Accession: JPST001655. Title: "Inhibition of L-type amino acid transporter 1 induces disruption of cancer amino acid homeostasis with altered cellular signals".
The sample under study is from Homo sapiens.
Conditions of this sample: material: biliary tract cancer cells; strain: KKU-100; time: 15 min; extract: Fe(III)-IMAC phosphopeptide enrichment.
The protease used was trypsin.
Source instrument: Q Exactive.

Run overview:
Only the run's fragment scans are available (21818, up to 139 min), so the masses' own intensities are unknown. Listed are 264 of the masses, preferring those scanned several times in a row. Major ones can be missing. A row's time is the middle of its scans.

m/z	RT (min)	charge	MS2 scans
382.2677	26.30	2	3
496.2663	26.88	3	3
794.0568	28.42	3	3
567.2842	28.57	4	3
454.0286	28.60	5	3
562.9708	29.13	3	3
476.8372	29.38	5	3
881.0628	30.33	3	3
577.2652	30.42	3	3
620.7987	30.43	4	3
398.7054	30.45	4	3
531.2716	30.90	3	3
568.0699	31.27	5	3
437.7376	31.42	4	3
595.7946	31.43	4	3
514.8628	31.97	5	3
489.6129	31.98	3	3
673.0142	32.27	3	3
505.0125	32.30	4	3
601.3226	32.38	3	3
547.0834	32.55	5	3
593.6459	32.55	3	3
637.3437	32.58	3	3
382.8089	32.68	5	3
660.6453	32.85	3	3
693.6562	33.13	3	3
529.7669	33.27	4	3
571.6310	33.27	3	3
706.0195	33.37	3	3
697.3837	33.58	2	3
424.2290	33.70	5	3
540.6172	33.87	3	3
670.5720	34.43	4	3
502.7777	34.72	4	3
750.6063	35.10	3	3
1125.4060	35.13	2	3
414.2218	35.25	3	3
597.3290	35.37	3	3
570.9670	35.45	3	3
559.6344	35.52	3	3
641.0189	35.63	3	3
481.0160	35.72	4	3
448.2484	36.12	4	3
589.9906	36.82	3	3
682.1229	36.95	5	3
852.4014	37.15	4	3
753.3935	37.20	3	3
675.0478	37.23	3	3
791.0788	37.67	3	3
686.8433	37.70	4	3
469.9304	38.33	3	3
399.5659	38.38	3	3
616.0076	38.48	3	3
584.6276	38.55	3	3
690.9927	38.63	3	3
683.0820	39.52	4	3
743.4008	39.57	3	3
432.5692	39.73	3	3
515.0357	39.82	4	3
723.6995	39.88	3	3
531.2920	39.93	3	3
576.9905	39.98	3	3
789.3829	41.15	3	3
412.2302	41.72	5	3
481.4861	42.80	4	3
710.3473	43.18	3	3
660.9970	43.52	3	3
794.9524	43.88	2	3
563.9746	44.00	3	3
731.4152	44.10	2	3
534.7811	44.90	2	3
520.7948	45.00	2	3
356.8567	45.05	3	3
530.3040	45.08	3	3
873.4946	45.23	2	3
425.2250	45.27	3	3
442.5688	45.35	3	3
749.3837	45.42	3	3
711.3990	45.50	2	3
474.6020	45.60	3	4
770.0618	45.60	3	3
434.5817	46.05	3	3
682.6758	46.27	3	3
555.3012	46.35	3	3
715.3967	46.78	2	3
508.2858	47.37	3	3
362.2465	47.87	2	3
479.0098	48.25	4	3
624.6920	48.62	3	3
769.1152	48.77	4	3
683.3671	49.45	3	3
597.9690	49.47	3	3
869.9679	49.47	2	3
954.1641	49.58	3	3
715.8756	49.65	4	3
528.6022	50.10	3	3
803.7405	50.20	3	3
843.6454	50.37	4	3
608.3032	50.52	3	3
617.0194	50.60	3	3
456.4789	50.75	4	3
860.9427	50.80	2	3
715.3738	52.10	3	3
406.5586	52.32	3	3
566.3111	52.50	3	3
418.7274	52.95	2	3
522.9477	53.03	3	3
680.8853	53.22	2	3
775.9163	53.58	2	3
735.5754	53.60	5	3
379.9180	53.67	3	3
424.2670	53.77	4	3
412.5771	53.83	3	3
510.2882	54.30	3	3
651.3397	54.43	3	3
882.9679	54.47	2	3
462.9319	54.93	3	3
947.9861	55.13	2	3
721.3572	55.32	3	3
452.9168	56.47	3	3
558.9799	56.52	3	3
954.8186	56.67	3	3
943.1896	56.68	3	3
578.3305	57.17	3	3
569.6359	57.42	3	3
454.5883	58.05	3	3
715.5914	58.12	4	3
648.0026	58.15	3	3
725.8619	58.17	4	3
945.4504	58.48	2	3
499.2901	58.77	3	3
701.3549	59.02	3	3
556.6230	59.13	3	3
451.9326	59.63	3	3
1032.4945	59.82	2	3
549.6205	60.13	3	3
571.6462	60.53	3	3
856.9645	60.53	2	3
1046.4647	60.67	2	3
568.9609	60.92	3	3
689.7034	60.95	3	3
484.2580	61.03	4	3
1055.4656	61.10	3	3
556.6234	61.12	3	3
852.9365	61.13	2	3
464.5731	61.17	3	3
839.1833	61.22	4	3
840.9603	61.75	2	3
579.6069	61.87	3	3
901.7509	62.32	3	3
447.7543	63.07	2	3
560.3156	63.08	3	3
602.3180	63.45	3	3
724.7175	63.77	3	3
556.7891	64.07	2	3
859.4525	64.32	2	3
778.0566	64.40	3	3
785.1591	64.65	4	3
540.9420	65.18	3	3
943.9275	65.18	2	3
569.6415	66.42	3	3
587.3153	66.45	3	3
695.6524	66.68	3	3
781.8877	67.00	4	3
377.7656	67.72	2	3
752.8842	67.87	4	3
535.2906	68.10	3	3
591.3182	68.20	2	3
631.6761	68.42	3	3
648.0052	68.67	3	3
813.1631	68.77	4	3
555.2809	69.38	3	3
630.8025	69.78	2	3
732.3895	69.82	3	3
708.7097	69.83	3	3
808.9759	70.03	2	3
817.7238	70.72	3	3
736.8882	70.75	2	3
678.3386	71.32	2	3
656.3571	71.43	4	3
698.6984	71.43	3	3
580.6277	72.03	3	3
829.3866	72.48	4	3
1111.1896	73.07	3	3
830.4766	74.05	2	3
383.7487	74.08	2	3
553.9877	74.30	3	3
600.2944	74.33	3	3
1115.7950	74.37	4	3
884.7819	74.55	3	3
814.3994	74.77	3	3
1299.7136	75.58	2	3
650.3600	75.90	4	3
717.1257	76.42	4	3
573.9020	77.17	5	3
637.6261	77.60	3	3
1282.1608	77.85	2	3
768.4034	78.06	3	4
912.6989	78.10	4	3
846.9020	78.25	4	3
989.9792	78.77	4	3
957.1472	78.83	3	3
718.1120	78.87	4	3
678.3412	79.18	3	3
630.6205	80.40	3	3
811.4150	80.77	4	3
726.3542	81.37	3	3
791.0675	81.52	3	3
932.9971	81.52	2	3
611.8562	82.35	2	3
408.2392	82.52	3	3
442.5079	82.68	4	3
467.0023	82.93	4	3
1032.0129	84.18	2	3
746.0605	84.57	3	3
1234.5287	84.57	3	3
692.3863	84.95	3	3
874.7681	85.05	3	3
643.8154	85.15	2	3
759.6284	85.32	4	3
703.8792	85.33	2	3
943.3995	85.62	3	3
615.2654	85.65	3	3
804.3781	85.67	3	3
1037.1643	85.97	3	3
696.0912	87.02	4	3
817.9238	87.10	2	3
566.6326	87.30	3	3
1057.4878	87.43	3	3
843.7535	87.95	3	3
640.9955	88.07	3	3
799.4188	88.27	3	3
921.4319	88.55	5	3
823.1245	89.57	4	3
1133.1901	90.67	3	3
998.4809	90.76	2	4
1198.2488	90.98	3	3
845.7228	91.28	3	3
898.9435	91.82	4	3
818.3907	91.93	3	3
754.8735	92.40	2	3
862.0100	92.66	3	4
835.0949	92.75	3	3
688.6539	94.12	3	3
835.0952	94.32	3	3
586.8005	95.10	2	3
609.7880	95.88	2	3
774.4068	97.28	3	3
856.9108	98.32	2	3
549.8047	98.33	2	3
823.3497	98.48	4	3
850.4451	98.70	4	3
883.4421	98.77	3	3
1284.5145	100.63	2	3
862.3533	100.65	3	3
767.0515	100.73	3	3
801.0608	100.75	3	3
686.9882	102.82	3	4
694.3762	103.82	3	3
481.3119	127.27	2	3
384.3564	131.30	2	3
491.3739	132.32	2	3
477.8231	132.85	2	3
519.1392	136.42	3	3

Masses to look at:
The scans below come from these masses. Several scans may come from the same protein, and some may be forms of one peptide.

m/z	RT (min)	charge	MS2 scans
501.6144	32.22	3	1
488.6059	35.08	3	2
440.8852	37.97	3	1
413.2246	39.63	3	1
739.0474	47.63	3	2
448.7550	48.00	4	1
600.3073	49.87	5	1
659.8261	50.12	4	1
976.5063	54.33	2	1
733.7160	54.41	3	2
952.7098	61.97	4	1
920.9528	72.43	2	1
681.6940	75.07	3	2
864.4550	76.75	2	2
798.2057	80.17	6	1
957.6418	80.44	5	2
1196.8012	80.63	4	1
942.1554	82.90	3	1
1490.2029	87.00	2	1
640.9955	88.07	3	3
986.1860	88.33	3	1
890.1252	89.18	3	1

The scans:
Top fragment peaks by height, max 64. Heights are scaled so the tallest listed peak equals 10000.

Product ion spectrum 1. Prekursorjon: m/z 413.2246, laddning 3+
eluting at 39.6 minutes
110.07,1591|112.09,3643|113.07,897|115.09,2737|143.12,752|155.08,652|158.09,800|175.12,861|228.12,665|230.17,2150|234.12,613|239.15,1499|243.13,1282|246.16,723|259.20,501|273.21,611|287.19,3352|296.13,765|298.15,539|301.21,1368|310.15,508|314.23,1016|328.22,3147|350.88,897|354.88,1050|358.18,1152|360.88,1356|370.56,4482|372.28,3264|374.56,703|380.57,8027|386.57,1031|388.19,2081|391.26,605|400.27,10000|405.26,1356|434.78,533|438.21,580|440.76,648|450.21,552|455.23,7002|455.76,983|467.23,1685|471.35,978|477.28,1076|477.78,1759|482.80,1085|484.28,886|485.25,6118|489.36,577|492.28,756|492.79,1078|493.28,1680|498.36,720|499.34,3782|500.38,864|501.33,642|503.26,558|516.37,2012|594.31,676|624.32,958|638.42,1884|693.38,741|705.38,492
Interpreted peaks:
175.12,y1
287.19,b1
400.27,b2
499.34,b3
328.22,b4 2+
405.26,b6 2+
158.09,y1-NH3
388.19,y4-H3PO4
485.25,y5-H3PO4
243.13,y5-H3PO4 2+
467.23,y8-H2O 2+
638.42,b4-NH3
259.20,a1
372.28,a2
471.35,a3
380.57,prec-H3PO4 3+
155.08,int. PG
112.09,imm. R-NH3
230.17,tag ion
Shortlist:
1. [+229.1629]-GLVRPGSS[+79.9663]R - fair, 75%
2. [+229.1629]-GLVRPGS[+79.9663]SR - speculative, 25%
The peaks do not settle the modification site.
Protein: YLP motif-containing protein 1 (YLPM1, P49750)

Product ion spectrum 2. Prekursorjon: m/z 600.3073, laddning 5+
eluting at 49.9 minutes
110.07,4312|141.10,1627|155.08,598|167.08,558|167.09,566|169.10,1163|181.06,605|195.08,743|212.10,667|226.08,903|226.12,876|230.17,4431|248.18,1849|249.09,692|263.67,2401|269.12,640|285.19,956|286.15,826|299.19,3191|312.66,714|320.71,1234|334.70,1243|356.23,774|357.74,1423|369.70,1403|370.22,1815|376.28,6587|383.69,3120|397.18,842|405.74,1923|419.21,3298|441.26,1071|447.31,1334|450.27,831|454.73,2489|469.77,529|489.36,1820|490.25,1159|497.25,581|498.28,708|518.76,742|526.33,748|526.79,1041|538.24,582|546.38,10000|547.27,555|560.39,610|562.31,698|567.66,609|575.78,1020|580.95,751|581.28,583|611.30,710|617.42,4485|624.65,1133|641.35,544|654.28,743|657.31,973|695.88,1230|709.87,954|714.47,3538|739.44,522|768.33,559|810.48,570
Interpreted peaks:
376.28,y1
489.36,y2
546.38,y3
617.42,y4
714.47,y5
357.74,y5 2+
312.66,b3 2+
383.69,b5 2+
419.21,b6 2+
454.73,b7 2+
490.25,b8 2+
518.76,b9 2+
547.27,b10 2+
575.78,b11 2+
611.30,b12 2+
657.31,b21 3+
526.33,b3-H3PO4
263.67,b3-H3PO4 2+
299.19,b4-H3PO4 2+
334.70,b5-H3PO4 2+
739.44,b6-H3PO4
370.22,b6-H3PO4 2+
810.48,b7-H3PO4
405.74,b7-H3PO4 2+
441.26,b8-H3PO4 2+
469.77,b9-H3PO4 2+
498.28,b10-H3PO4 2+
526.79,b11-H3PO4 2+
562.31,b12-H3PO4 2+
641.35,b14-H3PO4 2+
709.87,b15-H3PO4 2+
141.10,int. PA-CO
155.08,int. PG
169.10,int. PA
212.10,int. NP
226.12,int. PAG
269.12,int. PGGG
397.18,int. PGGGQ
110.07,imm. H
230.17,tag ion
Shortlist:
1. [+229.1629]-RAS[+79.9663]AAAAAGGGATGHPGGGQGAENPAGLK[+229.1629] - firm, 99%
Protein: Sperm-associated antigen 1 (SPAG1, Q07617)

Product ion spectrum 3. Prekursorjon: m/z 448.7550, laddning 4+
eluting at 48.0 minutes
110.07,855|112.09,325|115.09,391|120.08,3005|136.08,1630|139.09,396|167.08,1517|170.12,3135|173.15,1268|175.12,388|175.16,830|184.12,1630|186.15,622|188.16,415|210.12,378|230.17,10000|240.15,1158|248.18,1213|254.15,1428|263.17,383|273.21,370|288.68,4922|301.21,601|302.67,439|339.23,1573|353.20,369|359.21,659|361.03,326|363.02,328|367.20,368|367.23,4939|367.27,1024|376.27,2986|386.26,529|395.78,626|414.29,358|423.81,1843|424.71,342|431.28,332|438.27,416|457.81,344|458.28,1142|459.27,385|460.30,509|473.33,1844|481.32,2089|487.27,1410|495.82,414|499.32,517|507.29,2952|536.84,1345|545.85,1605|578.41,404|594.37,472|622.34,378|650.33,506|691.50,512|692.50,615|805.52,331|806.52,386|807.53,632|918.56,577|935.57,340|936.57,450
Interpreted peaks:
376.27,y1
367.27,y2 2+
423.81,y3 2+
481.32,y4 2+
545.85,y5 2+
594.37,y6 2+
367.23,b1
184.12,b1 2+
438.27,b2
536.84,y5-H2O 2+
507.29,b3-H3PO4
254.15,b3-H3PO4 2+
302.67,b4-H3PO4 2+
367.20,b5-H3PO4 2+
424.71,b6-H3PO4 2+
339.23,a1
110.07,imm. H
230.17,tag ion
Shortlist:
1. [+229.1629]-HAS[+79.9663]PEDIK[+229.1629]K[+229.1629] - firm, 99%
Protein: DnaJ homolog subfamily B member 6 (DNAJB6, O75190)

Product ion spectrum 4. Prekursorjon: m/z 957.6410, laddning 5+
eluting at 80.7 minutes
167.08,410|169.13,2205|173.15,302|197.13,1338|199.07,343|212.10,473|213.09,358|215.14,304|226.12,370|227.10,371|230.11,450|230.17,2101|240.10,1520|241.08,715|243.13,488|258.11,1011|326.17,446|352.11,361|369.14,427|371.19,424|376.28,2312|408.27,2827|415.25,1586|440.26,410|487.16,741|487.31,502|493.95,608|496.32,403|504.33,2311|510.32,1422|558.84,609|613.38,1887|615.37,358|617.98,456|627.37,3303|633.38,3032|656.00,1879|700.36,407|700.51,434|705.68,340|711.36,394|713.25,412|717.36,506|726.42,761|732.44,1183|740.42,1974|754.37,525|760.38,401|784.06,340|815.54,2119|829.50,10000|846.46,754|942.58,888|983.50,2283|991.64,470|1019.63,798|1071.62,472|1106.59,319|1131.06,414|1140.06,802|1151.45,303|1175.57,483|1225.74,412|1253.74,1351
Interpreted peaks:
376.28,y1
504.33,y2
633.38,y3
732.44,y4
829.50,y5
415.25,y5 2+
942.58,y6
1071.62,y7
700.51,b2
815.54,b3
408.27,b3 2+
1019.63,b5
510.32,b5 2+
558.84,b6 2+
1253.74,b7
627.37,b7 2+
740.42,b9 2+
493.95,b9 3+
846.46,b11 2+
617.98,b12 3+
983.50,b13 2+
656.00,b13 3+
487.31,y2-NH3
615.37,y3-H2O
1131.06,b16-H3PO4 2+
991.64,a5
1225.74,a7
169.13,int. PV-CO
197.13,int. PV
212.10,int. NP
213.09,int. PD
215.14,int. EI-CO
227.10,int. PE
230.11,int. EQ-CO
240.10,int. EQ-H2O
243.13,int. EI
258.11,int. EQ
326.17,int. PVE
371.19,int. IEQ
487.16,int. PDC[+57.0215]N
713.25,int. PEPDC[+57.0215]N
230.17,tag ion
Shortlist:
1. [+229.1629]-LK[+229.1629]N[+0.9840]GFPHPEPDC[+57.0215]NPS[+79.9663]EAAS[+79.9663]EESNSEIEQEIPVEQK[+229.1629] - good, 90%
Protein: Nucleolar RNA helicase 2 (DDX21, Q9NR30)

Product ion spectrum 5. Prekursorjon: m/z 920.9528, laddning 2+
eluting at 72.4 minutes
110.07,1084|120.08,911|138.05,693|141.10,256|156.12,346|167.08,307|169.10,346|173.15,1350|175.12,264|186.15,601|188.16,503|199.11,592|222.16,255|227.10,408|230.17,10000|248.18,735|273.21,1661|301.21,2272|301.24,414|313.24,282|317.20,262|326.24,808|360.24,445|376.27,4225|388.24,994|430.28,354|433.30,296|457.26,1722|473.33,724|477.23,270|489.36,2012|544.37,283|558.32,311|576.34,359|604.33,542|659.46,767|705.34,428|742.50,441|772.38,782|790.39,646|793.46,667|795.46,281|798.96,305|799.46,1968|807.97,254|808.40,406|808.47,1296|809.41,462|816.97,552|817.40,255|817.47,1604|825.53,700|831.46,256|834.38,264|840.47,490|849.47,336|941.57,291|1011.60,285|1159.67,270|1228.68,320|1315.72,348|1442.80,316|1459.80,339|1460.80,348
Interpreted peaks:
376.27,y1
489.36,y2
659.46,y4
301.21,b1
388.24,b2
742.50,y5-CH4SO
457.26,b3-H3PO4
604.33,b4-H3PO4
790.39,b6-H3PO4
273.21,a1
360.24,a2
120.08,imm. F
230.17,tag ion
Shortlist:
1. [+229.1629]-ASS[+79.9663]FADM[+15.9949]M[+15.9949]GILK[+229.1629] - firm, 98%
Protein: Mitochondrial fission regulator 1-like (MTFR1L, Q9H019)

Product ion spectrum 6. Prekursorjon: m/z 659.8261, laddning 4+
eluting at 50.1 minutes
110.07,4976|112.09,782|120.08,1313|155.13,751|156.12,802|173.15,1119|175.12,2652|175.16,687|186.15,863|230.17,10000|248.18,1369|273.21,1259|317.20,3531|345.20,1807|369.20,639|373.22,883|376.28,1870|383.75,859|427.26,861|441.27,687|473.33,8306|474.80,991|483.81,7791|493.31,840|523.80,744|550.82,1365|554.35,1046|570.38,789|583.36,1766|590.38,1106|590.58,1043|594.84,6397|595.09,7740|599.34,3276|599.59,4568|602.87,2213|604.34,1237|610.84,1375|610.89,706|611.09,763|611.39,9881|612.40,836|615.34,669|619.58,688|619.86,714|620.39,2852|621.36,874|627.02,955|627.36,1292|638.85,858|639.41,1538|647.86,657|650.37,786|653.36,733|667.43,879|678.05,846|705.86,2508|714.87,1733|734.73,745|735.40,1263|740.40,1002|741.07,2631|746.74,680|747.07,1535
Interpreted peaks:
376.28,y1
473.33,y2
383.75,y4 2+
427.26,y5 2+
483.81,y6 2+
345.20,b1
612.40,y3-NH3
474.80,y6-H2O 2+
604.34,y9-H3PO4 2+
647.86,y10-H3PO4 2+
317.20,a1
110.07,imm. H
112.09,imm. R-NH3
230.17,tag ion
Shortlist:
1. [+229.1629]-DM[+15.9949]S[+79.9663]LK[+229.1629]DSGS[+79.9663]DLSHRPK[+229.1629] - fair, 65%
2. [+229.1629]-DM[+15.9949]S[+79.9663]LK[+229.1629]DS[+79.9663]GSDLSHRPK[+229.1629] - speculative, 15%
3. [+229.1629]-DM[+15.9949]SLK[+229.1629]DS[+79.9663]GS[+79.9663]DLSHRPK[+229.1629] - speculative, 10%
The peaks do not settle the modification site.
Protein: Histone acetyltransferase KAT7 (KAT7, O95251)

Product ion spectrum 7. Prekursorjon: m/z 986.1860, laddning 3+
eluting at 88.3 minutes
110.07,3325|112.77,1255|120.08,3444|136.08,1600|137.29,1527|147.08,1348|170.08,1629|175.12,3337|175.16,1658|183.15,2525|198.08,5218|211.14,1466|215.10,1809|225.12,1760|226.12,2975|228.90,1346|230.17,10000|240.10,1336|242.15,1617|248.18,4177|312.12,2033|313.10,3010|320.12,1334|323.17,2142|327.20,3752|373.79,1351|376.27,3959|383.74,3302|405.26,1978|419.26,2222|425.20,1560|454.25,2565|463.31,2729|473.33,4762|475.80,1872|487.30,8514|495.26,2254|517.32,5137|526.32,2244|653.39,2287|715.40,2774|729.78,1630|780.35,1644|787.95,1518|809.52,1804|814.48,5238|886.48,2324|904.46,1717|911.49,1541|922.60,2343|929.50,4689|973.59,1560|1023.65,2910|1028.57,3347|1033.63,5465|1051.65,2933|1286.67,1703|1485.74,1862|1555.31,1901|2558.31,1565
Interpreted peaks:
175.12,y1
487.30,y4
715.40,y6
814.48,y7
929.50,y8
1028.57,y9
1485.74,y13
904.46,y16 2+
911.49,y8-H2O
653.39,b4-H3PO4
327.20,b4-H3PO4 2+
383.74,b5-H3PO4 2+
419.26,b6-H3PO4 2+
475.80,b7-H3PO4 2+
1051.65,b8-H3PO4
526.32,b8-H3PO4 2+
323.17,int. PPQ
230.17,tag ion
Shortlist:
1. [+229.1629]-RTPS[+79.9663]LALTPPQAEQEVDVLDVNVR - fair, 65%
2. [+229.1629]-RT[+79.9663]PSLALTPPQAEQEVDVLDVNVR - speculative, 35%
The peaks do not settle the modification site.
Protein: Neurogenic locus notch homolog protein 2 (NOTCH2, Q04721)

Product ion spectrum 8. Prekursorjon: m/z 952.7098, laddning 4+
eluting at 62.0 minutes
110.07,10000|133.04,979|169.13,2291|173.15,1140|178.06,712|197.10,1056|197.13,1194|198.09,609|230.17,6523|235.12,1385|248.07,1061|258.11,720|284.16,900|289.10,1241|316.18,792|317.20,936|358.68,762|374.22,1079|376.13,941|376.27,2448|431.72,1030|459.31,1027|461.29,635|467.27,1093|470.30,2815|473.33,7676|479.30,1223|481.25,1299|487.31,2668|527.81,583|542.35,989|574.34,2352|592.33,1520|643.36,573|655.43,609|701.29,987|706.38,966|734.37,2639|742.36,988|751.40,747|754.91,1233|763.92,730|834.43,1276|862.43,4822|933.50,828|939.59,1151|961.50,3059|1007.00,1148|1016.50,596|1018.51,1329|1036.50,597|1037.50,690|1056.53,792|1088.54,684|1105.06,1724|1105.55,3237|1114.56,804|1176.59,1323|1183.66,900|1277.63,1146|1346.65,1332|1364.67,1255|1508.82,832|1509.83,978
Interpreted peaks:
376.27,y1
473.33,y2
317.20,b1
374.22,b2
487.31,b3
574.34,b4
734.37,b5
862.43,b6
961.50,b7
1018.51,b8
1105.55,b9
1176.59,b10
1277.63,b11
1364.67,b12
542.35,y3-H3PO4
655.43,y4-H3PO4
939.59,y6-H3PO4
470.30,y6-H3PO4 2+
527.81,y7-H3PO4 2+
1183.66,y8-H3PO4
592.33,y8-H3PO4 2+
1508.82,y11-H3PO4
754.91,y11-H3PO4 2+
1007.00,y15-H3PO4 2+
1056.53,y16-H3PO4 2+
1105.06,y17-H3PO4 2+
1346.65,b12-H2O
742.36,b13-H2O 2+
459.31,a3
706.38,a5
834.43,a6
933.50,a7
169.13,int. PV-CO
197.13,int. PV
235.12,int. HP
248.07,int. SC[+57.0215]
258.11,int. QE
284.16,int. PVS
289.10,int. C[+57.0215]Q
376.13,int. SC[+57.0215]Q
701.29,int. PVSC[+57.0215]QE
110.07,imm. H
133.04,imm. C(cam)
230.17,tag ion
1509.83,y11-H3PO4 iso1
Shortlist:
1. [+229.1629]-SGLSC[+57.0215]QVGSATSHPVSC[+57.0215]QEPIDEDQRIS[+79.9663]PK[+229.1629] - firm, 99%
Protein: Centrosomal protein of 192 kDa (CEP192, Q8TEP8)

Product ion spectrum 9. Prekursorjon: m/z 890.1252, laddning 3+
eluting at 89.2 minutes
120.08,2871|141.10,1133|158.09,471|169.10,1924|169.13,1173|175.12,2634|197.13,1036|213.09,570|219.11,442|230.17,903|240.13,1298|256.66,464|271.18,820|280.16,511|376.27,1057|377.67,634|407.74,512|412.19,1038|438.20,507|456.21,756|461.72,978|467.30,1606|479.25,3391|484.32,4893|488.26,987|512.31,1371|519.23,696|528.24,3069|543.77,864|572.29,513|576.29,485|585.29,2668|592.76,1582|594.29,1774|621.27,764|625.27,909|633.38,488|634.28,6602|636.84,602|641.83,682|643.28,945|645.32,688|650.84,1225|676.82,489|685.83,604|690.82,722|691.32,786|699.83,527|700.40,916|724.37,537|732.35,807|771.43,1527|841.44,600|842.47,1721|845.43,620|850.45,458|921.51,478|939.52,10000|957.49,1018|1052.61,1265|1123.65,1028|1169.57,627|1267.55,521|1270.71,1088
Interpreted peaks:
175.12,y1
484.32,y4
700.40,y6
771.43,y7
842.47,y8
939.52,y9
1052.61,y10
1123.65,y11
1270.71,y12
377.67,b5 2+
528.24,b8 2+
592.76,b9 2+
643.28,b10 2+
699.83,b11 2+
158.09,y1-NH3
271.18,y2-NH3
467.30,y4-NH3
921.51,y9-H2O
512.31,b3-H3PO4
256.66,b3-H3PO4 2+
412.19,b6-H2O 2+
461.72,b7-H2O 2+
957.49,b8-H3PO4
479.25,b8-H3PO4 2+
519.23,b8-H2O 2+
543.77,b9-H3PO4 2+
1267.55,b10-H2O
594.29,b10-H3PO4 2+
634.28,b10-H2O 2+
650.84,b11-H3PO4 2+
690.82,b11-H2O 2+
724.37,b12-H3PO4 2+
141.10,int. PA-CO
169.10,int. PA
169.13,int. PV-CO
197.13,int. PV
219.11,int. FA
240.13,int. PAA
456.21,int. PAASE
120.08,imm. F
230.17,tag ion
691.32,b11-H2O 2+ iso1
Shortlist:
1. [+229.1629]-RGS[+79.9663]SGSVDETLFALPAASEPVIR - good, 90%
2. [+229.1629]-RGSS[+79.9663]GSVDETLFALPAASEPVIR - speculative, 5%
The peaks do not settle the modification site.
Protein: Reticulon-4 (RTN4, Q9NQC3)

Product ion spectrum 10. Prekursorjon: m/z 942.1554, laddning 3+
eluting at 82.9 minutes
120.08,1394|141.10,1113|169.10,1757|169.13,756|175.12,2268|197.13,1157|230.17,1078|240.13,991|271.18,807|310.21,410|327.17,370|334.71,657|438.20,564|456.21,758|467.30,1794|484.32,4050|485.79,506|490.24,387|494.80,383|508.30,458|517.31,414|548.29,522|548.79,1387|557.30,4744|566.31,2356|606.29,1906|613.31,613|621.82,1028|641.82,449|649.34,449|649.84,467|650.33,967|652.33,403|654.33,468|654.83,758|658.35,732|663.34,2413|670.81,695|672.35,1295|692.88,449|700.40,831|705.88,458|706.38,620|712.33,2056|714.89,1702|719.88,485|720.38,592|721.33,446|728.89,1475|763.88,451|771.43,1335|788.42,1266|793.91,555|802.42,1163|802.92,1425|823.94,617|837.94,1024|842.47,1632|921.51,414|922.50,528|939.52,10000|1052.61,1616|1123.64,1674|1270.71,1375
Against scan 9, the neutral mass is about 156.09 Da heavier. Recurring here: scan 9's y4, y6, y7, y8, y9, y10, y11 and y12. Shifted by that mass, divided by the ion's charge: scan 9's b8 2+ to 606.29 (b9 2+ here), b9 2+ to 670.81 (b10 2+ here), b10 2+ to 721.33 (b11 2+ here).
Interpreted peaks:
175.12,y1
484.32,y4
700.40,y6
771.43,y7
842.47,y8
939.52,y9
1052.61,y10
1123.64,y11
1270.71,y12
606.29,b9 2+
670.81,b10 2+
721.33,b11 2+
271.18,y2-NH3
467.30,y4-NH3
921.51,y9-H2O
922.50,y9-NH3
334.71,b4-H3PO4 2+
490.24,b7-H2O 2+
557.30,b9-H3PO4 2+
621.82,b10-H3PO4 2+
672.35,b11-H3PO4 2+
712.33,b11-H2O 2+
728.89,b12-H3PO4 2+
802.42,b13-H3PO4 2+
837.94,b14-H3PO4 2+
141.10,int. PA-CO
169.10,int. PA
169.13,int. PV-CO
197.13,int. PV
240.13,int. PAA
310.21,int. PVI
327.17,int. PAAS
456.21,int. PAASE
120.08,imm. F
230.17,tag ion
802.92,b13-H3PO4 2+ iso1
Shortlist:
1. [+229.1629]-RRGS[+79.9663]SGSVDETLFALPAASEPVIR - fair, 75%
2. [+229.1629]-RRGSSGS[+79.9663]VDETLFALPAASEPVIR - speculative, 15%
3. [+229.1629]-RRGSS[+79.9663]GSVDETLFALPAASEPVIR - speculative, 5%
The peaks do not settle the modification site.
Protein: Reticulon-4 (RTN4, Q9NQC3)

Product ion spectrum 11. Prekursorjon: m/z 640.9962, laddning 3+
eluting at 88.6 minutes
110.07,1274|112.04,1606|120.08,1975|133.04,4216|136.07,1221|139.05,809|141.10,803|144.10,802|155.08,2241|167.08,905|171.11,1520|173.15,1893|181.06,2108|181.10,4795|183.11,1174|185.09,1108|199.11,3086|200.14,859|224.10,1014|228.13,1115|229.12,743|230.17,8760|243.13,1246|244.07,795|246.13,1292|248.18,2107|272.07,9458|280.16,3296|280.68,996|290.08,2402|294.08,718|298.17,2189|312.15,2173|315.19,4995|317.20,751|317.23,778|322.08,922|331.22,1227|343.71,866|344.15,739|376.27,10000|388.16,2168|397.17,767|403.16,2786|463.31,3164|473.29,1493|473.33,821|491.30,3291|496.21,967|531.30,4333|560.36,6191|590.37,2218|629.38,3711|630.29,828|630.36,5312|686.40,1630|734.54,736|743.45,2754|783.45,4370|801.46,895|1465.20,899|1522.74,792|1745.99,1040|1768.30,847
Interpreted peaks:
376.27,y1
463.31,y2
560.36,y3
280.68,y3 2+
290.08,b2
403.16,b3
630.29,b5
629.38,y4-H3PO4
315.19,y4-H3PO4 2+
686.40,y5-H3PO4
343.71,y5-H3PO4 2+
783.45,y6-H3PO4
272.07,b2-H2O
280.16,int. PTV-H2O
298.17,int. PTV
322.08,int. PGS[+79.9663]
388.16,int. C[+57.0215]IN
133.04,imm. C(cam)
230.17,tag ion
Shortlist:
1. [+42.0106]-SC[+57.0215]INLPTVLPGS[+79.9663]PSK[+229.1629] - firm, 99%
Protein: Thymidine kinase, cytosolic (TK1, P04183)

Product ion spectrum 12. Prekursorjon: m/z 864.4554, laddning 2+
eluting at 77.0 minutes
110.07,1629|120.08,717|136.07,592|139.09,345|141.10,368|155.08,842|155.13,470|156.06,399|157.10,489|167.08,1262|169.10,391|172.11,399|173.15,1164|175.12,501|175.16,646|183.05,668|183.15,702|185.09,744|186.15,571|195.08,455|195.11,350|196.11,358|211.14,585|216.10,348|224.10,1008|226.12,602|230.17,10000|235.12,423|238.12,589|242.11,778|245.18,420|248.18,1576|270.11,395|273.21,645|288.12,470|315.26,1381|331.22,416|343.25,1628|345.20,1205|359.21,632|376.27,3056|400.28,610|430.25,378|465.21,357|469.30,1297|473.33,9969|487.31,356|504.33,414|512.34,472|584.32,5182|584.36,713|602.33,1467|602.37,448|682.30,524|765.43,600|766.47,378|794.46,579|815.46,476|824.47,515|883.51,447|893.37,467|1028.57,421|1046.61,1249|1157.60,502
Interpreted peaks:
376.27,y1
473.33,y2
602.37,y3
765.43,y4
1046.61,y7
343.25,b1
400.28,b2
682.30,b4
584.36,y3-H2O
469.30,b3-H3PO4
584.32,b4-H3PO4
794.46,b6-H3PO4
1028.57,b8-H3PO4
1157.60,b9-H3PO4
315.26,a1
815.46,prec-H3PO4 2+
183.15,int. PL-CO
211.14,int. PL
136.07,imm. Y
230.17,tag ion
Shortlist:
1. [+229.1629]-IGS[+79.9663]DPLAYEPK[+229.1629] - firm, 99%
Protein: Sodium/hydrogen exchanger 1 (SLC9A1, P19634)

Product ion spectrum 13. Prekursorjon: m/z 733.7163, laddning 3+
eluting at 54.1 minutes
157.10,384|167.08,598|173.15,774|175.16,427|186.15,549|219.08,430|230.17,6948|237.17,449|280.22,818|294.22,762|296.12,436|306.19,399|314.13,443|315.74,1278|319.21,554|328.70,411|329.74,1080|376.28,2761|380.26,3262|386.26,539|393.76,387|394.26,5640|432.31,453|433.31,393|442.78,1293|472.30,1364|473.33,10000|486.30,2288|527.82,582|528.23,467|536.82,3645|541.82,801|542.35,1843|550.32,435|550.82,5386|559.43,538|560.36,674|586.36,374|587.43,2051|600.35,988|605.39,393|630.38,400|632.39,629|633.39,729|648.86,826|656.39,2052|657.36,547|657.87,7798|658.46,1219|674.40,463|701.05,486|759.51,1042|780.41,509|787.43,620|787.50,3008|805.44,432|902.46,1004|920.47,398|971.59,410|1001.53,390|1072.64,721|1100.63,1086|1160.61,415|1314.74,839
Interpreted peaks:
376.28,y1
473.33,y2
237.17,y2 2+
587.43,b1
294.22,b1 2+
658.46,b2
329.74,b2 2+
787.50,b3
394.26,b3 2+
442.78,b4 2+
971.59,b5
486.30,b5 2+
1100.63,b6
550.82,b6 2+
600.35,b7 2+
1314.74,b8
657.87,b8 2+
780.41,b10 2+
542.35,y3-H3PO4
656.39,y4-H3PO4
328.70,y4-H3PO4 2+
787.43,y5-H3PO4
902.46,y6-H3PO4
1001.53,y7-H3PO4
541.82,b6-H2O 2+
648.86,b8-H2O 2+
559.43,a1
759.51,a3
1072.64,a6
701.05,prec-H3PO4 3+
296.12,int. EPS-H2O
314.13,int. EPS
528.23,int. PSEVD
230.17,tag ion
Shortlist:
1. [+229.1629]-K[+229.1629]AEPSEVDMNS[+79.9663]PK[+229.1629] - firm, 99%
Protein: Nucleolar RNA helicase 2 (DDX21, Q9NR30)

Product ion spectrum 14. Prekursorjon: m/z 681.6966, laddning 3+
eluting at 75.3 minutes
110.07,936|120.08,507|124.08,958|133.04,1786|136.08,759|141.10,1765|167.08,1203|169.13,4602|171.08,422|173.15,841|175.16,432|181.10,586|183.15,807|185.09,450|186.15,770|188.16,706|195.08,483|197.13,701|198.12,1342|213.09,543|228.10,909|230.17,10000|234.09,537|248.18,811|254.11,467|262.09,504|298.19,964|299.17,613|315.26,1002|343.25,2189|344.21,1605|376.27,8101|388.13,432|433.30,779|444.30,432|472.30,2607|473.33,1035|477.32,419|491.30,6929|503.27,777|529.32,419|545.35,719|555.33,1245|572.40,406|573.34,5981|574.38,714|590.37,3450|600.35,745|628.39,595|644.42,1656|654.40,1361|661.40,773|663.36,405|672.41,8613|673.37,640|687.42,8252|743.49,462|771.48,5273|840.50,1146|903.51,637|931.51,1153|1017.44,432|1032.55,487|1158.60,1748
Interpreted peaks:
376.27,y1
491.30,y2
590.37,y3
687.42,y4
344.21,y4 2+
343.25,b1
472.30,b2
573.34,b3
672.41,b4
771.48,b5
931.51,b6
1032.55,b7
555.33,b3-H2O
654.40,b4-H2O
1158.60,b9-H3PO4
315.26,a1
444.30,a2
545.35,a3
644.42,a4
743.49,a5
903.51,a6
169.13,int. VP-CO
197.13,int. VP
234.09,int. C[+57.0215]T-CO
262.09,int. C[+57.0215]T
133.04,imm. C(cam)
230.17,tag ion
Shortlist:
1. [+229.1629]-LETVVC[+57.0215]TGS[+79.9663]VPVDK[+229.1629] picked at isotope +1 - good, 90%
2. [+229.1629]-LETVVC[+57.0215]T[+79.9663]GSVPVDK[+229.1629] picked at isotope +1 - speculative, 10%
The peaks do not settle the modification site.
Protein: Folliculin-interacting protein 1 (FNIP1, Q8TF40)

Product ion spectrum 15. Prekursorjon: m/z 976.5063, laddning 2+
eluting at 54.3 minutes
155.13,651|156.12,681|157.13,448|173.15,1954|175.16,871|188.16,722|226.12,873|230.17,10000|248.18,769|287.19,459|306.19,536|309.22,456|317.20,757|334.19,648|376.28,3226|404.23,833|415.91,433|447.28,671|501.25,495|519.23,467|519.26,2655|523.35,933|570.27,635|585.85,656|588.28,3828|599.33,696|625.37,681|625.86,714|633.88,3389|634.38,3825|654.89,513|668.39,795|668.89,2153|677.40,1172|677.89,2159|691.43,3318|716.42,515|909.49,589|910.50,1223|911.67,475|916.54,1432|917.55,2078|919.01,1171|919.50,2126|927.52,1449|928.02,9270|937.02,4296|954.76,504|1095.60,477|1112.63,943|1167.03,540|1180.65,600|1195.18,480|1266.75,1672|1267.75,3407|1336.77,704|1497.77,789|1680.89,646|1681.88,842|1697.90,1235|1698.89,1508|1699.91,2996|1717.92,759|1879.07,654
Interpreted peaks:
376.28,y1
523.35,y2
691.43,y4
916.54,y6
1266.75,y9
633.88,y9 2+
317.20,b1
404.23,b2
519.26,b3
625.37,y9-NH3 2+
668.39,y10-H3PO4 2+
501.25,b3-H2O
588.28,b4-H3PO4
927.52,prec-H3PO4 2+
230.17,tag ion
634.38,y9 2+ iso1
Shortlist:
1. [+229.1629]-SSDS[+79.9663]PPRPQPAFK[+229.1629] - firm, 99%
Protein: Reticulon-4 (RTN4, Q9NQC3)

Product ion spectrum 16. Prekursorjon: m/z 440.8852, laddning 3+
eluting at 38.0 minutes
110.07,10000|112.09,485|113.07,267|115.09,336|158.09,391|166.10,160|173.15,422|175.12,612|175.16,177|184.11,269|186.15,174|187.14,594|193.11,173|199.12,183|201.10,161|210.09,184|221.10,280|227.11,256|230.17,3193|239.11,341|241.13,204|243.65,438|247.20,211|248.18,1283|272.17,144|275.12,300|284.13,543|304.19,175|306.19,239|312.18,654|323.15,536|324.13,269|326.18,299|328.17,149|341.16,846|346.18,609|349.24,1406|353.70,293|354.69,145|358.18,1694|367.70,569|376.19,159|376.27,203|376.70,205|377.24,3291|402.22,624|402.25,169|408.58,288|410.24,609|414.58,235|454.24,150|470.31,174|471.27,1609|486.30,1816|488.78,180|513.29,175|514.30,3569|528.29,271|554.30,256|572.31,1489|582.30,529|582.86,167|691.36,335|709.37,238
Interpreted peaks:
175.12,y1
377.24,b1
514.30,b2
326.18,b3 2+
376.70,b4 2+
158.09,y1-NH3
358.18,y4-H3PO4
471.27,y5-H3PO4
572.31,y6-H3PO4
709.37,y7-H3PO4
367.70,b4-H2O 2+
349.24,a1
486.30,a2
221.10,int. HT-H2O
239.11,int. HT
275.12,int. HH
110.07,imm. H
112.09,imm. R-NH3
230.17,tag ion
Shortlist:
1. [+229.1629]-FHHTIGGS[+79.9663]R - firm, 98%
Protein: Large ribosomal subunit protein eL15 (RPL15, P61313)

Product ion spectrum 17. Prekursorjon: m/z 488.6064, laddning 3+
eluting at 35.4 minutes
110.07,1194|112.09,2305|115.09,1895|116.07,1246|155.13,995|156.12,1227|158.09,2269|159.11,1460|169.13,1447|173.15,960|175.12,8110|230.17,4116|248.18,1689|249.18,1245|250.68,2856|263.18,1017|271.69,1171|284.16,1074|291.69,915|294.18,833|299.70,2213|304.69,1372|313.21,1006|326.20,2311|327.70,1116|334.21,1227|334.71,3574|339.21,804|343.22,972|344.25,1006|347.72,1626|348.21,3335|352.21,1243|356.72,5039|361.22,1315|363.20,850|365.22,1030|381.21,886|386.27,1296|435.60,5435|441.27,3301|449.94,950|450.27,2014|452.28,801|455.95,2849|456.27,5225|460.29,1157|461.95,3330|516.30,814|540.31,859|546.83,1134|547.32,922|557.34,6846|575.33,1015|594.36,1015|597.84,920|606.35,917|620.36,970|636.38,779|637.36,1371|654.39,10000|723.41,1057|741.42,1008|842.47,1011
Interpreted peaks:
175.12,y1
361.22,y3
460.29,y4
557.34,y5
654.39,y6
327.70,y6 2+
386.27,b1
271.69,b2 2+
158.09,y1-NH3
540.31,y5-NH3
636.38,y6-H2O
637.36,y6-NH3
723.41,y7-H3PO4
263.18,b2-NH3 2+
313.21,b3-H2O 2+
356.72,b4-H3PO4 2+
546.83,b8-H3PO4 2+
455.95,prec-H3PO4 3+
284.16,int. PVS
294.18,int. PPV
381.21,int. PPVS
112.09,imm. R-NH3
230.17,tag ion
Shortlist:
1. [+229.1629]-RRTS[+79.9663]PPVSVR - fair, 65%
2. [+229.1629]-RRT[+79.9663]SPPVSVR - speculative, 35%
The peaks do not settle the modification site.
Protein: Syntaphilin (SNPH, O15079)

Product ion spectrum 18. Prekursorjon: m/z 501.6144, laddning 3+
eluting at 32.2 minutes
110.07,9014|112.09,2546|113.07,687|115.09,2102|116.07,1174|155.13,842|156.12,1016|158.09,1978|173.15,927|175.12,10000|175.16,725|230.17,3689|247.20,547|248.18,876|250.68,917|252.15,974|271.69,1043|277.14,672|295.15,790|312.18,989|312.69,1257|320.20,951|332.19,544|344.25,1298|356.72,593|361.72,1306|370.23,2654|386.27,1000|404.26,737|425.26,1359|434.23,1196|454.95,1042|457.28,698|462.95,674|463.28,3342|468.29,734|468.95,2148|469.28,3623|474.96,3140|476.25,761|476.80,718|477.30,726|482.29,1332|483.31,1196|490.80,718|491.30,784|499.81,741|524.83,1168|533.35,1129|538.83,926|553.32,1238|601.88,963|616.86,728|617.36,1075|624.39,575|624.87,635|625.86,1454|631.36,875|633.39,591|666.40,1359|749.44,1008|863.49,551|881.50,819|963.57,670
Interpreted peaks:
175.12,y1
312.18,y2
425.26,y3
553.32,y4
666.40,y5
386.27,b1
271.69,b2 2+
158.09,y1-NH3
295.15,y2-NH3
749.44,y6-H3PO4
863.49,y7-H3PO4
320.20,b3-NH3 2+
370.23,b4-H3PO4 2+
490.80,b6-H3PO4 2+
468.95,prec-H3PO4 3+
110.07,imm. H
112.09,imm. R-NH3
230.17,tag ion
Shortlist:
1. [+229.1629]-RRNT[+79.9663]LQLHR - firm, 99%
Protein: Large ribosomal subunit protein eL15 (RPL15, P61313)

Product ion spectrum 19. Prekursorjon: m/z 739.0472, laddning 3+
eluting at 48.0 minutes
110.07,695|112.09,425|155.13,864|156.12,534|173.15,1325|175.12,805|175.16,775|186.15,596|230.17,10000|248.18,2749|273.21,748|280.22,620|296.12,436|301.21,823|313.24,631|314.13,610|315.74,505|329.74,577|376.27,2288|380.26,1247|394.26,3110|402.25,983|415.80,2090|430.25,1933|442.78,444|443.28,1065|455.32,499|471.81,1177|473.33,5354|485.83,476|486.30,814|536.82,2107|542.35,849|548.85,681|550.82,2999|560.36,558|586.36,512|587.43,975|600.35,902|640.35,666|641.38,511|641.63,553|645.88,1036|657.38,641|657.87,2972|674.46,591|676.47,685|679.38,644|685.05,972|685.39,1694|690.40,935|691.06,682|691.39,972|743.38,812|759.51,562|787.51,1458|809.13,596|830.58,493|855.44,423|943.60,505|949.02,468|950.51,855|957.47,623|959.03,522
Against scan 13, the neutral mass is about 15.99 Da heavier. Shared peaks include that scan's b3 2+, b4 2+, b5 2+, b6 2+, b7 2+, b8 2+, y1 and y2.
Interpreted peaks:
376.27,y1
473.33,y2
587.43,b1
329.74,b2 2+
787.51,b3
394.26,b3 2+
442.78,b4 2+
486.30,b5 2+
550.82,b6 2+
600.35,b7 2+
657.87,b8 2+
455.32,y2-H2O
542.35,y3-H3PO4
759.51,a3
296.12,int. EPS-H2O
314.13,int. EPS
230.17,tag ion
Shortlist:
1. [+229.1629]-K[+229.1629]AEPSEVDM[+15.9949]NS[+79.9663]PK[+229.1629] - firm, 99%
Protein: Nucleolar RNA helicase 2 (DDX21, Q9NR30)

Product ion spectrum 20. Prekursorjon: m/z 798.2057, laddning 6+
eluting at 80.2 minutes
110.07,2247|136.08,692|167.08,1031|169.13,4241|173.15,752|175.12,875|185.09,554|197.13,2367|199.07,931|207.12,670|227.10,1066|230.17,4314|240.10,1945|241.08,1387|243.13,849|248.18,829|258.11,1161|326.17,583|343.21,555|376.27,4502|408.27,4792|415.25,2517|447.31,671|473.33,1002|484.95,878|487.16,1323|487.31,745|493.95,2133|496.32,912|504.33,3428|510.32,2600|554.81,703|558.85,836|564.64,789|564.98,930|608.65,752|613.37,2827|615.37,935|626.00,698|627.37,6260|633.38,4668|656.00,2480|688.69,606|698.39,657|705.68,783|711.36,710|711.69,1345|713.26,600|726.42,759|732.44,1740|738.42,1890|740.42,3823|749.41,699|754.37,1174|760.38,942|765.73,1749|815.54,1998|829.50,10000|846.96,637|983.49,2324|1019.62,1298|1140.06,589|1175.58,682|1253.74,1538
The same neutral mass as scan 4, at another charge. The peaks in common include scan 4's b13 2+, b13 3+, y1, y2, y3, y4, y5 and y5 2+.
Interpreted peaks:
376.27,y1
504.33,y2
633.38,y3
732.44,y4
829.50,y5
415.25,y5 2+
815.54,b3
408.27,b3 2+
1019.62,b5
510.32,b5 2+
558.85,b6 2+
1253.74,b7
627.37,b7 2+
740.42,b9 2+
493.95,b9 3+
564.64,b11 3+
983.49,b13 2+
656.00,b13 3+
487.31,y2-NH3
615.37,y3-H2O
169.13,int. PV-CO
197.13,int. PV
227.10,int. PE
240.10,int. EQ-H2O
243.13,int. EI
258.11,int. EQ
326.17,int. PVE
487.16,int. PDC[+57.0215]N
713.26,int. PEPDC[+57.0215]N
110.07,imm. H
230.17,tag ion
564.98,b11 3+ iso1
Shortlist:
1. [+229.1629]-LK[+229.1629]N[+0.9840]GFPHPEPDC[+57.0215]NPS[+79.9663]EAAS[+79.9663]EESNSEIEQEIPVEQK[+229.1629] - good, 90%
Protein: Nucleolar RNA helicase 2 (DDX21, Q9NR30)

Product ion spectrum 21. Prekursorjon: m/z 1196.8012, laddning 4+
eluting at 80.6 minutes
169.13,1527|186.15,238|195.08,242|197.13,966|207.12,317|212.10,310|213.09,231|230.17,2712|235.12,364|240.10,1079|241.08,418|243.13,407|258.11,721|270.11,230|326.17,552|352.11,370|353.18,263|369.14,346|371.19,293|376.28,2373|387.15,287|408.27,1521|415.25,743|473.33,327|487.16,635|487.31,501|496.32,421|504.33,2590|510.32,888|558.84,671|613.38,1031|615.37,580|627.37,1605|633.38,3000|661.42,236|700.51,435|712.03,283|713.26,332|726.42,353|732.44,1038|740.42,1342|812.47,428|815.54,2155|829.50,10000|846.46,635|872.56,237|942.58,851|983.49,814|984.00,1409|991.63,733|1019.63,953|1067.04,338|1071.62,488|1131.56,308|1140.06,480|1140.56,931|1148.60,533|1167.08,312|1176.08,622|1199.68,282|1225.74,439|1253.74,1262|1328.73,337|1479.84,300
Same neutral mass as scan 4, in a different charge state and at about the same time. A modification may sit on another residue here, which would move the fragments between the two sites. Shared peaks include scan 4's y1, y2, y3, y4, y5, y5 2+, y6 and y7.
Interpreted peaks:
376.28,y1
504.33,y2
633.38,y3
732.44,y4
829.50,y5
415.25,y5 2+
942.58,y6
1071.62,y7
1199.68,y8
1328.73,y9
700.51,b2
815.54,b3
408.27,b3 2+
872.56,b4
1019.63,b5
510.32,b5 2+
558.84,b6 2+
1253.74,b7
627.37,b7 2+
1479.84,b9
740.42,b9 2+
846.46,b11 2+
983.49,b13 2+
1140.06,b16 2+
487.31,y2-NH3
615.37,y3-H2O
812.47,y5-NH3
1167.08,b17-NH3 2+
991.63,a5
1225.74,a7
169.13,int. PV-CO
197.13,int. PV
207.12,int. PH-CO
212.10,int. NP
213.09,int. PD
235.12,int. PH
240.10,int. EQ-H2O
243.13,int. EI
258.11,int. EQ
326.17,int. PVE
353.18,int. IEQ-H2O
369.14,int. EQE-H2O
371.19,int. IEQ
387.15,int. EQE
487.16,int. PDC[+57.0215]N
713.26,int. PEPDC[+57.0215]N
230.17,tag ion
984.00,b13 2+ iso1
1140.56,b16 2+ iso1
Shortlist:
1. [+229.1629]-LK[+229.1629]N[+0.9840]GFPHPEPDC[+57.0215]NPSEAAS[+79.9663]EES[+79.9663]NSEIEQEIPVEQK[+229.1629] - good, 90%
Protein: Nucleolar RNA helicase 2 (DDX21, Q9NR30)

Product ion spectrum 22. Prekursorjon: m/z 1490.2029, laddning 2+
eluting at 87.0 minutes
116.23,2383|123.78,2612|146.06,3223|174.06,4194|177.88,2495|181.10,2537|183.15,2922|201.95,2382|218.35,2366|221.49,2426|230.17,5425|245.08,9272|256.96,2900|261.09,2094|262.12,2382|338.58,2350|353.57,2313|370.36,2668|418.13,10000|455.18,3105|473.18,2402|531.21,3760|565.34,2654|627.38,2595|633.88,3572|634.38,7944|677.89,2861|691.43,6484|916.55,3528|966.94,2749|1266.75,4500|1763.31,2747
Relative to scan 15, this peptide measures about 1027.39 Da heavier. Recurring here: that scan's y4, y6 and y9.
Interpreted peaks:
691.43,y4
916.55,y6
1266.75,y9
174.06,b1
418.13,b3
531.21,b4
146.06,a1
473.18,int. EDLD
230.17,tag ion
Shortlist:
1. [+42.0106]-MEDLDQSPLVSSSDS[+79.9663]PPRPQPAFK[+229.1629] - fair, 70%
2. [+42.0106]-MEDLDQS[+79.9663]PLVSSSDSPPRPQPAFK[+229.1629] - speculative, 5%
3. [+42.0106]-MEDLDQSPLVSSS[+79.9663]DSPPRPQPAFK[+229.1629] - speculative, 5%
The peaks do not settle the modification site.
Protein: Reticulon-4 (RTN4, Q9NQC3)

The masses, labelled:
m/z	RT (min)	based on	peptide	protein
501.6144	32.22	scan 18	[+229.1629]-RRNT[+79.9663]LQLHR	RPL15
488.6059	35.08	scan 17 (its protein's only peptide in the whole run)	[+229.1629]-RRTS[+79.9663]PPVSVR (site uncertain)	SNPH (rests on one peptide)
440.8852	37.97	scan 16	[+229.1629]-FHHTIGGS[+79.9663]R	RPL15
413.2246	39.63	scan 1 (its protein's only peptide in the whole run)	[+229.1629]-GLVRPGSS[+79.9663]R (site uncertain)	YLPM1 (rests on one peptide)
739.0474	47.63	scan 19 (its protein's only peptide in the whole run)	[+229.1629]-K[+229.1629]AEPSEVDM[+15.9949]NS[+79.9663]PK[+229.1629]	DDX21 (rests on one peptide)
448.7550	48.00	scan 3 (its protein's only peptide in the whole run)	[+229.1629]-HAS[+79.9663]PEDIK[+229.1629]K[+229.1629]	DNAJB6 (rests on one peptide)
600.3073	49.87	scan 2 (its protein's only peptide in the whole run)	[+229.1629]-RAS[+79.9663]AAAAAGGGATGHPGGGQGAENPAGLK[+229.1629]	SPAG1 (rests on one peptide)
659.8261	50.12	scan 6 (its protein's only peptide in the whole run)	[+229.1629]-DM[+15.9949]S[+79.9663]LK[+229.1629]DSGS[+79.9663]DLSHRPK[+229.1629] (site uncertain)	KAT7 (rests on one peptide)
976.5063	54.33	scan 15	[+229.1629]-SSDS[+79.9663]PPRPQPAFK[+229.1629]	RTN4
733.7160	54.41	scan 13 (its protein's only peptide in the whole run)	[+229.1629]-K[+229.1629]AEPSEVDMNS[+79.9663]PK[+229.1629]	DDX21 (rests on one peptide)
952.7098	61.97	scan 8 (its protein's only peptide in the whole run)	[+229.1629]-SGLSC[+57.0215]QVGSATSHPVSC[+57.0215]QEPIDEDQRIS[+79.9663]PK[+229.1629]	CEP192 (rests on one peptide)
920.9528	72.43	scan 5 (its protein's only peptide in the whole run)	[+229.1629]-ASS[+79.9663]FADM[+15.9949]M[+15.9949]GILK[+229.1629]	MTFR1L (rests on one peptide)
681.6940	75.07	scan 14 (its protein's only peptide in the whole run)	[+229.1629]-LETVVC[+57.0215]TGS[+79.9663]VPVDK[+229.1629] picked at isotope +1 (site uncertain)	FNIP1 (rests on one peptide)
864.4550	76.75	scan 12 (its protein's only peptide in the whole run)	[+229.1629]-IGS[+79.9663]DPLAYEPK[+229.1629]	SLC9A1 (rests on one peptide)
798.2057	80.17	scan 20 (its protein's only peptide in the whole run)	[+229.1629]-LK[+229.1629]N[+0.9840]GFPHPEPDC[+57.0215]NPS[+79.9663]EAAS[+79.9663]EESNSEIEQEIPVEQK[+229.1629]	DDX21 (rests on one peptide)
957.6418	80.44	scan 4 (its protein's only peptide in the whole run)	[+229.1629]-LK[+229.1629]N[+0.9840]GFPHPEPDC[+57.0215]NPS[+79.9663]EAAS[+79.9663]EESNSEIEQEIPVEQK[+229.1629]	DDX21 (rests on one peptide)
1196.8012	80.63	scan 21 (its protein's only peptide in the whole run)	[+229.1629]-LK[+229.1629]N[+0.9840]GFPHPEPDC[+57.0215]NPSEAAS[+79.9663]EES[+79.9663]NSEIEQEIPVEQK[+229.1629]	DDX21 (rests on one peptide)
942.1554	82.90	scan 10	[+229.1629]-RRGS[+79.9663]SGSVDETLFALPAASEPVIR (site uncertain)	RTN4
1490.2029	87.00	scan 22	[+42.0106]-MEDLDQSPLVSSSDS[+79.9663]PPRPQPAFK[+229.1629] (site uncertain)	RTN4
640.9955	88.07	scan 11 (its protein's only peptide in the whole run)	[+42.0106]-SC[+57.0215]INLPTVLPGS[+79.9663]PSK[+229.1629]	TK1 (rests on one peptide)
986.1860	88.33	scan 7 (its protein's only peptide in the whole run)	[+229.1629]-RTPS[+79.9663]LALTPPQAEQEVDVLDVNVR (site uncertain)	NOTCH2 (rests on one peptide)
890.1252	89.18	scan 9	[+229.1629]-RGS[+79.9663]SGSVDETLFALPAASEPVIR (site uncertain)	RTN4

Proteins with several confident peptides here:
- Scans 4, 13, 19, 20 and 21: 2 peptides of Nucleolar RNA helicase 2 (DDX21, Q9NR30). These scans cover residues 61-73 and 150-184 of its 783 residues.
- Scans 9, 10, 15 and 22: 4 peptides of Reticulon-4 (RTN4, Q9NQC3). These scans cover residues 1-24 and 178-201 of its 1192 residues.
- Scans 16 and 18: 2 peptides of Large ribosomal subunit protein eL15 (RPL15, P61313). These scans cover residues 180-188 and 194-202 of its 204 residues.